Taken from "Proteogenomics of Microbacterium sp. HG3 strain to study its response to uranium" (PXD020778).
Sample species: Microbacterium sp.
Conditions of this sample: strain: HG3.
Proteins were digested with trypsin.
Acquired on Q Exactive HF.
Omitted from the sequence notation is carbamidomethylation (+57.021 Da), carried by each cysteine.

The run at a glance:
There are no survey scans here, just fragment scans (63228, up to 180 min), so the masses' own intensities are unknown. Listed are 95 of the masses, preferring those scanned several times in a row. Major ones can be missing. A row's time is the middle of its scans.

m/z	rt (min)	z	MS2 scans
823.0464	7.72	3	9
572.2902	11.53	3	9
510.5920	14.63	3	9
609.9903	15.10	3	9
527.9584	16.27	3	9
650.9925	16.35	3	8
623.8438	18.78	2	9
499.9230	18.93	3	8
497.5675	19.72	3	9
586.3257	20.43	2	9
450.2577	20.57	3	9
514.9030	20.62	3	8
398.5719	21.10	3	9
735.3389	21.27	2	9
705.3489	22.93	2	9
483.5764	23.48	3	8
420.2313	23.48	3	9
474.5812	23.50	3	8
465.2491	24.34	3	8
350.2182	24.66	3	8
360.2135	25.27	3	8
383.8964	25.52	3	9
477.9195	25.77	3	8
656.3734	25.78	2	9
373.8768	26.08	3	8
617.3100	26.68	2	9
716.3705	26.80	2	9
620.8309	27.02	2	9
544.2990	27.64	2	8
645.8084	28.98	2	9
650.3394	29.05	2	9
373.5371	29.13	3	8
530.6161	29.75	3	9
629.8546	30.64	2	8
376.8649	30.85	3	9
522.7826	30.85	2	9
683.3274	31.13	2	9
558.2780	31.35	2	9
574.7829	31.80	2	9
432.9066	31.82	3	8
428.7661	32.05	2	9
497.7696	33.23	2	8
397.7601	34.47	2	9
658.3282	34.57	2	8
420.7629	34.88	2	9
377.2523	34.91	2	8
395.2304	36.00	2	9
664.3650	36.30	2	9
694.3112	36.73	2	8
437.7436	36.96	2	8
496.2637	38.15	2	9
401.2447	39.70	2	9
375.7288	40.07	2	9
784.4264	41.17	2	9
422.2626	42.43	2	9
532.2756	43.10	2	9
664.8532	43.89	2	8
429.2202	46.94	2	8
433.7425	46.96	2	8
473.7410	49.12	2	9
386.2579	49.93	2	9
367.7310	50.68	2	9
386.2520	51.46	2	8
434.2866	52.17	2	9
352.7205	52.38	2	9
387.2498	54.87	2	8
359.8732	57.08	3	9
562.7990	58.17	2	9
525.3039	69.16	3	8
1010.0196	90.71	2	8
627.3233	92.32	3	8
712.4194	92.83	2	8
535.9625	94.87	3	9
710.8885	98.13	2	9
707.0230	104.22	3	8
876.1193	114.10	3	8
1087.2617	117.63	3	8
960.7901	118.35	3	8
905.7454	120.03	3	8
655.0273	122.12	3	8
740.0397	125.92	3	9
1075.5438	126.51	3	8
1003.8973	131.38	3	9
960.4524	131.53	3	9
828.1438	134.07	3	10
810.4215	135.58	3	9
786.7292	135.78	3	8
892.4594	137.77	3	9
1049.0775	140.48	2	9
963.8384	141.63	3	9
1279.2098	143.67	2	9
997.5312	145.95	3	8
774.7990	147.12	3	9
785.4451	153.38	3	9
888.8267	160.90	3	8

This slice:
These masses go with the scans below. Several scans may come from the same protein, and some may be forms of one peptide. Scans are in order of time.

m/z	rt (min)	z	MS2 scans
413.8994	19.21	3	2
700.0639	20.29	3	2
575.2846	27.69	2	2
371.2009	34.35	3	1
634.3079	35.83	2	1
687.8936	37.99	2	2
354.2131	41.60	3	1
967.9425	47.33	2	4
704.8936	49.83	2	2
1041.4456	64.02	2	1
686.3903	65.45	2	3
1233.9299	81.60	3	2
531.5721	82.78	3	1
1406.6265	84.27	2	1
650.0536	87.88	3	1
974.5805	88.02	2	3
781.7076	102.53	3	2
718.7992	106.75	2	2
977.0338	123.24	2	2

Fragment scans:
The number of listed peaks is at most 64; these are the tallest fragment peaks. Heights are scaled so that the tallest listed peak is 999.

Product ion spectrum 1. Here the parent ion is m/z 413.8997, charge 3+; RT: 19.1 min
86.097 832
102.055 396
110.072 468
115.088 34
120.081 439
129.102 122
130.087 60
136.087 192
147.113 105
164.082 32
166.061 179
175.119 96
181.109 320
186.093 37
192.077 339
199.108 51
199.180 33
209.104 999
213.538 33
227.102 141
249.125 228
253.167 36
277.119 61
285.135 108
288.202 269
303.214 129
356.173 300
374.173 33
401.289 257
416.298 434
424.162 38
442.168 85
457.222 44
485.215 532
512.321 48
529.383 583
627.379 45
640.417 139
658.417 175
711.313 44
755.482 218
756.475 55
Suggested sequence: AHFEPELIRK (almost certain)
Protein: ATPase (F6W70_10945, A0AAD3ZXE1, Microbacterium maritypicum)
Identified fragments: {"b2+": 209.104, "imm L/I": 86.097, "y4+": 529.383, "b4+": 485.215, "imm H": 110.072, "imm F": 120.081, "y3+": 416.298, "imm E": 102.055, "a2+": 181.109, "b3+": 356.173, "int(FE-CO)": 249.125, "y6+": 755.482, "int(EP)": 227.102, "y5-H2O+": 640.417, "y2+": 303.214, "y1-H2O+": 129.102, "int(HF)": 285.135, "y1+": 147.113, "int(FE)": 277.119, "y1-NH3+": 130.087, "int(EP-CO)": 199.108, "int(ELIR)": 512.321, "b6+": 711.313, "a4+": 457.222, "int(FEP)": 374.173}

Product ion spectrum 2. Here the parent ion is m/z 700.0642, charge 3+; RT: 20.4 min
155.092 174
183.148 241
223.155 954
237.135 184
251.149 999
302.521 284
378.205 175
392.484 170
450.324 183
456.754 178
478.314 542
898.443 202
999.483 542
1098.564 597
Suggested sequence: KVHIPSPIKVTGEHEATVR (about even)
Identified fragments: {"y10+": 1098.564, "y9+": 999.483, "b4+": 478.314, "y8+": 898.443}

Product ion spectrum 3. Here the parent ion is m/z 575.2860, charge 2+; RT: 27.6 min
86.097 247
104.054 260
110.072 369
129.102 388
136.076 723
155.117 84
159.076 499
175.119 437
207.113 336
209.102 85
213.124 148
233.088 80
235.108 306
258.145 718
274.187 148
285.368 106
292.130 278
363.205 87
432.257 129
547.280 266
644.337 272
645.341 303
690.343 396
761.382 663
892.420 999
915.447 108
Suggested sequence: TGVMADATEVR (highly likely)
Protein: Glutamate--cysteine ligase (NMQ05_09690, A0ACD4B1Q8, Microbacterium maritypicum)
Identified fragments: {"y8+": 892.420, "b3+": 258.145, "y7+": 761.382, "b2+": 159.076, "y1+": 175.119, "y6+": 690.343, "imm M": 104.054, "y2+": 274.187}

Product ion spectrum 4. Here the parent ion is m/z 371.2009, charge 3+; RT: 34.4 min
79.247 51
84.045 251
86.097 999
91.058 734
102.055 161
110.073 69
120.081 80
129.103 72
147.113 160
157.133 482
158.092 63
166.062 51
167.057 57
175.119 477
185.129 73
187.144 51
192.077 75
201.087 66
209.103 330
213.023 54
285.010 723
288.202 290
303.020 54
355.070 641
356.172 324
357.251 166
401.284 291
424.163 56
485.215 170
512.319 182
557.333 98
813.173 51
Against scan 1, the neutral mass is about 128.10 Da lighter. Shared peaks include that scan's b2+, b3+ and b4+. Moved by the same mass: that scan's y2+ to 175.119 (y1+ here), y3+ to 288.202 (y2+ here), y4+ to 401.284 (y3+ here).
Suggested sequence: AHFEPELIR (almost certain)
Protein: ATPase (F6W70_10945, A0AAD3ZXE1, Microbacterium maritypicum)
Identified fragments: {"imm L/I": 86.097, "y1+": 175.119, "b2+": 209.103, "b3+": 356.172, "y3+": 401.284, "y2+": 288.202, "imm E-H2O": 84.045, "y4-H2O+": 512.319, "b4+": 485.215, "imm E": 102.055, "imm F": 120.081, "imm H": 110.073, "y1-NH3+": 158.092}

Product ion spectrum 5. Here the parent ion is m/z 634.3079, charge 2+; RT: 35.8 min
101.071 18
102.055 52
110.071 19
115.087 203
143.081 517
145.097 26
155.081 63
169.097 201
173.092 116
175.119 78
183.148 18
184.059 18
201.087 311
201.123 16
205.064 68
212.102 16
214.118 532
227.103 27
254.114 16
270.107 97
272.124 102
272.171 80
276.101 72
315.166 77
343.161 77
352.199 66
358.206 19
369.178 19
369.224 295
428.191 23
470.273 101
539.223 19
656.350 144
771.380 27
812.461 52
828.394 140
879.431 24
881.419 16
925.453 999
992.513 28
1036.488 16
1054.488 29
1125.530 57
Suggested sequence: AAAEPGDWTPPR (almost certain)
Identified fragments: {"y8+": 925.453, "b3+": 214.118, "b2+": 143.081, "int(AE)": 201.087, "y3+": 369.224, "a2+": 115.087, "y5+": 656.350, "y7+": 828.394, "int(AE-CO)": 173.092, "int(AAE)": 272.124, "y4+": 470.273, "int(PGD)": 270.107, "y2+": 272.171, "y1+": 175.119, "a4+": 315.166, "b4+": 343.161, "y3-NH3+": 352.199, "int(PG)": 155.081, "y10+": 1125.530, "imm E": 102.055, "y9+": 1054.488, "int(EP)": 227.103, "y6+": 771.380, "int(AAEP)": 369.178, "y9-H2O+": 1036.488, "int(AAE-H2O)": 254.114}

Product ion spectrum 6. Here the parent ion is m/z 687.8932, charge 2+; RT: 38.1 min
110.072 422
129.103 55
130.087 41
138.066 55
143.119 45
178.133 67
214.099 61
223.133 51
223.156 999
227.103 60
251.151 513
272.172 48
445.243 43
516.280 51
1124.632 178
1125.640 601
Suggested sequence: HIPEVIAVAGGPSK (about even)
Identified fragments: {"a2+": 223.156, "b2+": 251.151, "imm H": 110.072, "y12+": 1124.632, "int(PE)": 227.103, "y1-H2O+": 129.103, "y6+": 516.280, "y5+": 445.243, "y1-NH3+": 130.087}

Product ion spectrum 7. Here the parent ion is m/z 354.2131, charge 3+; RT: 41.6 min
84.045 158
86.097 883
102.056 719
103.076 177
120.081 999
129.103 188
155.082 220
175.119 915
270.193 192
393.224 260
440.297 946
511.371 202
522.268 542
Suggested sequence: RLLGVEAFR (almost certain)
Identified fragments: {"imm F": 120.081, "b4+": 440.297, "y1+": 175.119, "imm L/I": 86.097, "imm E": 102.056, "y4+": 522.268, "y3+": 393.224, "b2+": 270.193, "imm E-H2O": 84.045}

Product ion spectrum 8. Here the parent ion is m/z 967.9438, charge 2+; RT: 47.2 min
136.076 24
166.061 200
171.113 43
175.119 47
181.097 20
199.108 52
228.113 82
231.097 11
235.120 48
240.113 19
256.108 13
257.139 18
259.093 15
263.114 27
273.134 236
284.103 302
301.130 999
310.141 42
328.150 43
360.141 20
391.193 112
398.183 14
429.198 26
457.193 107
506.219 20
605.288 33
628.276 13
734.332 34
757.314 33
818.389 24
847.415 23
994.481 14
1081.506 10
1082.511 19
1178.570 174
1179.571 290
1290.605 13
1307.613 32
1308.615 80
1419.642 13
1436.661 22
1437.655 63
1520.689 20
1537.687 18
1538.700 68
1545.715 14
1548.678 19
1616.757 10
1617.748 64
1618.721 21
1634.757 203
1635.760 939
Suggested sequence: YHPTEEPSFIEVDSER (almost certain)
Protein: Small ribosomal subunit protein bS16 (rpsP, A0A147EV91, Microbacterium testaceum)
Identified fragments: {"b2+": 301.130, "a2+": 273.134, "y14+": 1634.757, "y10+": 1178.570, "y3+": 391.193, "int(PTEE)": 457.193, "int(PT)": 199.108, "int(HP)": 235.120, "y1+": 175.119, "int(PTE)": 328.150, "int(PT-CO)": 171.113, "int(PTE-H2O)": 310.141, "y6+": 734.332, "y5+": 605.288, "b6+": 757.314, "y11+": 1307.613, "imm Y": 136.076, "y7+": 847.415, "y12+": 1436.661, "y13-NH3+": 1520.689, "y4+": 506.219, "int(TEE)": 360.141, "int(PT-H2O)": 181.097, "y13+": 1537.687, "int(EE)": 259.093, "y8+": 994.481, "b3+": 398.183, "b5+": 628.276, "int(TE)": 231.097, "y14-H2O+": 1616.757, "y9+": 1081.506}

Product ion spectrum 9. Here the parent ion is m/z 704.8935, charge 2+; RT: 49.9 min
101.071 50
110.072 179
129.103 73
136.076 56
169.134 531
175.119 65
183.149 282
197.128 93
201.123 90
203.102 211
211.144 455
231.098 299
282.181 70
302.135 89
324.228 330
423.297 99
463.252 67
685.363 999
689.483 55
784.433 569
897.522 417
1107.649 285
Suggested sequence: TEAPLIVPSTAGPR (highly likely)
Identified fragments: {"y7+": 685.363, "y8+": 784.433, "int(VP-CO)": 169.134, "int(PL)": 211.144, "y9+": 897.522, "int(PLI)": 324.228, "b2+": 231.098, "y11+": 1107.649, "int(PL-CO)": 183.149, "a2+": 203.102, "int(PLIV)": 423.297, "int(VP)": 197.128, "b3+": 302.135, "int(APL)": 282.181, "y1+": 175.119}

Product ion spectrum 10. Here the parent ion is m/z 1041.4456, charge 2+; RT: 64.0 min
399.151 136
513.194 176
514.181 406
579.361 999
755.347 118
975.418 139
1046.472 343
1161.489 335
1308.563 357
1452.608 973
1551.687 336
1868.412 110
Suggested sequence: QTDADVGSFDAGYGSAYMAR (highly likely)
Protein: 1,4-dihydroxy-2-naphthoyl-CoA synthase (NMQ05_03820, A0ACD4B834, Microbacterium maritypicum)
Identified fragments: {"y14+": 1452.608, "b5-NH3+": 514.181, "y12+": 1308.563, "y10+": 1046.472, "y15+": 1551.687, "y11+": 1161.489, "b5-H2O+": 513.194, "y9+": 975.418, "b4-NH3+": 399.151, "y7+": 755.347}

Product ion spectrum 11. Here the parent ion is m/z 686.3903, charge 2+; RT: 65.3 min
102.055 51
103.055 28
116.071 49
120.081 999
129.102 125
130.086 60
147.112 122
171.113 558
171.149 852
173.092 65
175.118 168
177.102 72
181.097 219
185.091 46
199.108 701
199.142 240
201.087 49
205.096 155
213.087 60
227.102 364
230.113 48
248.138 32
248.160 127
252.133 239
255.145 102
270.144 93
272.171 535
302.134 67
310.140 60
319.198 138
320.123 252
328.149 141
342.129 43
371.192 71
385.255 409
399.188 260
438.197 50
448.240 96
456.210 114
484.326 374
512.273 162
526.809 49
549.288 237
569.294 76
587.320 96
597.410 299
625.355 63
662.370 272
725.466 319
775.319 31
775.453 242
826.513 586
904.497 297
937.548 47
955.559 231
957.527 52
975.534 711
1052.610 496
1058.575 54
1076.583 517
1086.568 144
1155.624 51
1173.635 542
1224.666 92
Suggested sequence: VVPTAELLTEATK (almost certain)
Identified fragments: {"a2+": 171.149, "y9+": 975.534, "y11+": 1173.635, "y10+": 1076.583, "y8+": 904.497, "y6+": 662.370, "int(PTAE)": 399.188, "y7+": 775.453, "b2+": 199.142, "int(PTA-H2O)": 252.133, "y5+": 549.288, "int(PTAEL)": 512.273, "y3+": 319.198, "y2+": 248.160, "y1-H2O+": 129.102, "y1+": 147.112, "y11++": 587.320, "y4+": 448.240, "int(PTA)": 270.144, "int(TAE)": 302.134, "int(PTAELL)": 625.355, "y1-NH3+": 130.086, "y10-H2O+": 1058.575, "y9-H2O+": 957.527, "imm E": 102.055, "y11-H2O+": 1155.624}
Probable co-eluting peptide: FGDPETQIVLPR (2+), giving y1+ 175.118, b2+ 205.096, y2+ 272.171, b3+ 320.123, y3+ 385.255, y4+ 484.326, y5+ 597.410, y6+ 725.466, y7+ 826.513, y8+ 955.559, y9+ 1052.610

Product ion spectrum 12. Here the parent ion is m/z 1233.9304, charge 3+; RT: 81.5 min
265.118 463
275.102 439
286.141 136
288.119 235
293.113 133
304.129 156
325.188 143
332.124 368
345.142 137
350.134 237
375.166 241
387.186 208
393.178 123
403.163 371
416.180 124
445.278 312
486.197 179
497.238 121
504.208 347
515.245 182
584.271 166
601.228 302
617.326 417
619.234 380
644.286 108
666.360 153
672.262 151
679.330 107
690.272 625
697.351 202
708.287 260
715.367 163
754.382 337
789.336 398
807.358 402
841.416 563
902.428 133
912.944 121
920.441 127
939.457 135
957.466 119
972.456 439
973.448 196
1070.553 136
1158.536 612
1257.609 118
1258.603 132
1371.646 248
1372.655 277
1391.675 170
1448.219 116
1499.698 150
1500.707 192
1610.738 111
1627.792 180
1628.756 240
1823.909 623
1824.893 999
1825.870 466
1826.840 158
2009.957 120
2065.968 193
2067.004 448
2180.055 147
Suggested sequence: EYGATDAVITGDGGTLLGGQPVQQNVWMSHGDQVAK (highly likely)
Identified fragments: {"b7-H2O+": 690.272, "y16+": 1823.909, "y10+": 1158.536, "y8+": 841.416, "a2+": 265.118, "y9+": 972.456, "b2-H2O+": 275.102, "y6+": 617.326, "b8+": 807.358, "b8-H2O+": 789.336, "b6-H2O+": 619.234, "b4-H2O+": 403.163, "b3-H2O+": 332.124, "b5-H2O+": 504.208, "y7+": 754.382, "y4+": 445.278, "y12+ 13C": 1372.655, "b7+": 708.287, "y12+": 1371.646, "b3+": 350.134, "int(ATD)": 288.119, "int(TDAV)": 387.186, "y19+": 2065.968, "y13+ 13C": 1500.707, "y14+": 1627.792, "int(PVQQNV)": 666.360, "y13+": 1499.698, "int(QPV)": 325.188, "int(GATD)": 345.142, "int(DAV)": 286.141, "b9-H2O+": 902.428, "b2+": 293.113, "y11+ 13C": 1258.603, "b9+": 920.441, "int(YGAT)": 393.178, "y11+": 1257.609, "y14-NH3+": 1610.738}

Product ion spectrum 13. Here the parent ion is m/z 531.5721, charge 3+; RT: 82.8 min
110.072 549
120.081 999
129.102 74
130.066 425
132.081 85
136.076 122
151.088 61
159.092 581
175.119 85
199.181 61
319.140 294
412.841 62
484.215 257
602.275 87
Suggested sequence: RDPDWSSFPWHY (highly likely)
Protein: 1,4-dihydroxy-2-naphthoyl-CoA synthase (NMQ05_03820, A0ACD4B834, Microbacterium maritypicum)
Identified fragments: {"imm F": 120.081, "imm W": 159.092, "imm H": 110.072, "y2+": 319.140, "b4+": 484.215, "imm Y": 136.076, "y4+": 602.275}

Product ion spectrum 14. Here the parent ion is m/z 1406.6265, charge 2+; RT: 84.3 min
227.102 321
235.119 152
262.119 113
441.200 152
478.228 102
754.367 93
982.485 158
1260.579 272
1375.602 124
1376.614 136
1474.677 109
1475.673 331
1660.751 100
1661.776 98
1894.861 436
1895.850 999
Suggested sequence: FNPEVDSEPHWVDYDVELYSTDR (highly likely)
Identified fragments: {"y15+": 1894.861, "int(PE)": 227.102, "y10+": 1260.579, "y8+": 982.485, "int(PEVD)": 441.200, "int(PH)": 235.119, "y11+ 13C": 1376.614, "y11+": 1375.602, "b2+": 262.119, "y12+": 1474.677, "y4+": 478.228, "y13+": 1660.751, "y6+": 754.367}

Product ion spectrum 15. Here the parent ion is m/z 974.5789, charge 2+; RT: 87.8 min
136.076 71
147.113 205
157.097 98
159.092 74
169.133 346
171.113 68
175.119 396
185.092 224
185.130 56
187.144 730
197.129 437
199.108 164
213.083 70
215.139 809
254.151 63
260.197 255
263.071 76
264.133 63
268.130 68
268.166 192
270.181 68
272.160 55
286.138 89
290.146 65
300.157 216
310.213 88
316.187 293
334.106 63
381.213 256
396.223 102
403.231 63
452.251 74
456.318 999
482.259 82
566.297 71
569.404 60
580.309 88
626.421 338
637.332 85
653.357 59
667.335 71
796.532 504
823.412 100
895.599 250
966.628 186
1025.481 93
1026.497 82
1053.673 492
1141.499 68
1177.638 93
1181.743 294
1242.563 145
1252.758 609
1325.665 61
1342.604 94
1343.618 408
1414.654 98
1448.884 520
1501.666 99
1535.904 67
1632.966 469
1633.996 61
Suggested sequence: TLTPSPVAQSAVGLGLPVIK (almost certain)
Identified fragments: {"y4+": 456.318, "b2+": 215.139, "a2+": 187.144, "y13+": 1252.758, "y15+": 1448.884, "y8+": 796.532, "y11+": 1053.673, "y17+": 1632.966, "b2-H2O+": 197.129, "y6+": 626.421, "y12+": 1181.743, "b3+": 316.187, "int(PSPV)": 381.213, "y2+": 260.197, "y9+": 895.599, "int(PS)": 185.092, "y1+": 147.113, "int(PVA)": 268.166, "y10+": 966.628, "int(TP)": 199.108, "int(PVAQ)": 396.223, "int(VG)": 157.097, "int(TPS)": 286.138, "int(LPV)": 310.213, "int(PSPVAQ)": 580.309, "b5-H2O+": 482.259, "int(PSPVA)": 452.251, "int(TPS-H2O)": 268.130, "int(VA)": 171.113, "int(VGL)": 270.181, "y16+": 1535.904, "y5+": 569.404}

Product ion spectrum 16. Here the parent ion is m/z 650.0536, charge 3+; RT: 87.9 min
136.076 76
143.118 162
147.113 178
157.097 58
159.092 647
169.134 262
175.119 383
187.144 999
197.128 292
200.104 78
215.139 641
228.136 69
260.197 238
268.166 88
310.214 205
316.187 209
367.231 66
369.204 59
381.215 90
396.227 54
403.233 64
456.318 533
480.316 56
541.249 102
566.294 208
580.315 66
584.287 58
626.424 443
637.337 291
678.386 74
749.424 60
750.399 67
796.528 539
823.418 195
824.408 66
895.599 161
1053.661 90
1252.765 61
Same neutral mass as scan 15, in a different charge state and at about the same time. Shared peaks include scan 15's y1+, y2+, y4+, y6+, y8+, y9+, y11+ and y13+.
Suggested sequence: TLTPSPVAQSAVGLGLPVIK (almost certain)
Identified fragments: {"a2+": 187.144, "b2+": 215.139, "y8+": 796.528, "y4+": 456.318, "y6+": 626.424, "b2-H2O+": 197.128, "y2+": 260.197, "b3+": 316.187, "int(LPV)": 310.214, "y1+": 147.113, "y9+": 895.599, "int(PSPV)": 381.215, "y11+": 1053.661, "int(PVA)": 268.166, "int(AQ)": 200.104, "b7-H2O+": 678.386, "int(AVG)": 228.136, "int(GLPV)": 367.231, "y13+": 1252.765, "b8-H2O+": 749.424, "int(VG)": 157.097, "int(PVAQ)": 396.227}

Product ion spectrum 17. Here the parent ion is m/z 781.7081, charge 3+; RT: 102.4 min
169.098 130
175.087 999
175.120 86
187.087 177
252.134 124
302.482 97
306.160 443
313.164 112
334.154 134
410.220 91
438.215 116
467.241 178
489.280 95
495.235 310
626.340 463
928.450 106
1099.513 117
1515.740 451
Suggested sequence: FWGPPGWPATFTAWDHTVGGR (highly likely)
Protein: ATPase (F6W70_10945, A0AAD3ZXE1, Microbacterium maritypicum)
Identified fragments: {"y6+": 626.340, "y14+": 1515.740, "a2+": 306.160, "b2+": 334.154, "int(PA)": 169.098, "int(GPP)": 252.134, "int(WGPP)": 438.215, "y17++": 928.450, "y5+": 489.280, "y1+": 175.120}

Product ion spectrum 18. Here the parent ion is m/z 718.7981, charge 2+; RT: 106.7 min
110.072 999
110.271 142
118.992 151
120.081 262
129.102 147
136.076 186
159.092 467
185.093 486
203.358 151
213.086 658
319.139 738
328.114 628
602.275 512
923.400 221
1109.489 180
Suggested sequence: DPDWSSFPWHY (almost certain)
Protein: 1,4-dihydroxy-2-naphthoyl-CoA synthase (NMQ05_03820, A0ACD4B834, Microbacterium maritypicum)
Identified fragments: {"imm H": 110.072, "y2+": 319.139, "b2+": 213.086, "b3+": 328.114, "y4+": 602.275, "a2+": 185.093, "imm W": 159.092, "imm F": 120.081, "y7+": 923.400, "imm Y": 136.076, "y8+": 1109.489}

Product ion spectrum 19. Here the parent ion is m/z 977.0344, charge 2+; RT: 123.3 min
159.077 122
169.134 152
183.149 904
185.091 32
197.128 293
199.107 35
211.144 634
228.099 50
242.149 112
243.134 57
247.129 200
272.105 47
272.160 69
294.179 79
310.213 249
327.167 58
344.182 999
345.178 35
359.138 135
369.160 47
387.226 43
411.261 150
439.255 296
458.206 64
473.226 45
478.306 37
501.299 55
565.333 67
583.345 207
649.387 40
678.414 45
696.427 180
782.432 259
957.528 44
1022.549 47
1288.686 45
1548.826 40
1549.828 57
Suggested sequence: MSASVPVITTAIPVIEPID (about even)
Identified fragments: {"y3+": 344.182, "int(PVIE)": 439.255, "y7+": 782.432, "int(PVI)": 310.213, "int(PVITTA)": 583.345, "y2+": 247.129, "int(PVIT)": 411.261, "b4-H2O+": 359.138, "b5-H2O+": 458.206, "b3-H2O+": 272.105, "y4+": 473.226, "int(ITTA)": 387.226, "int(PVIEPI)": 649.387, "int(SASV)": 345.178}

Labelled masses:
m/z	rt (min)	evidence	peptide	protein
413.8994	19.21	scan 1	AHFEPELIRK	ATPase (A0AAD3ZXE1)
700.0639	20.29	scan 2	KVHIPSPIKVTGEHEATVR (uncertain)	-
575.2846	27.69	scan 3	TGVMADATEVR	Glutamate--cysteine ligase (A0ACD4B1Q8)
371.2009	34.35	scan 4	AHFEPELIR	ATPase (A0AAD3ZXE1)
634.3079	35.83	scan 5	AAAEPGDWTPPR	-
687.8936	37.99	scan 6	HIPEVIAVAGGPSK (uncertain)	-
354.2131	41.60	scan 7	RLLGVEAFR	-
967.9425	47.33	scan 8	YHPTEEPSFIEVDSER	rpsP
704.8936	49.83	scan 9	TEAPLIVPSTAGPR	-
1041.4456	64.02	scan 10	QTDADVGSFDAGYGSAYMAR	1,4-dihydroxy-2-naphthoyl-CoA synthase (A0ACD4B834)
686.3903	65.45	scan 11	VVPTAELLTEATK	-
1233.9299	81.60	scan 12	EYGATDAVITGDGGTLLGGQPVQQNVWMSHGDQVAK	-
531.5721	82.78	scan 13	RDPDWSSFPWHY	1,4-dihydroxy-2-naphthoyl-CoA synthase (A0ACD4B834)
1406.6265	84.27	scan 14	FNPEVDSEPHWVDYDVELYSTDR	-
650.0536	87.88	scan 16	TLTPSPVAQSAVGLGLPVIK	-
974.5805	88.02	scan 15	TLTPSPVAQSAVGLGLPVIK	-
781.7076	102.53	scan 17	FWGPPGWPATFTAWDHTVGGR	ATPase (A0AAD3ZXE1)
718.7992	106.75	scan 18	DPDWSSFPWHY	1,4-dihydroxy-2-naphthoyl-CoA synthase (A0ACD4B834)
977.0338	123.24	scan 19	MSASVPVITTAIPVIEPID (uncertain)	-

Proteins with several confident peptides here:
- Scans 1, 4 and 17: 3 peptides of ATPase (F6W70_10945, A0AAD3ZXE1, Microbacterium maritypicum). These scans cover residues 41-61 and 197-206 of its 325 residues.
- Scans 10, 13 and 18: 3 peptides of 1,4-dihydroxy-2-naphthoyl-CoA synthase (NMQ05_03820, A0ACD4B834, Microbacterium maritypicum). These scans cover residues 175-194 and 295-306 of its 306 residues.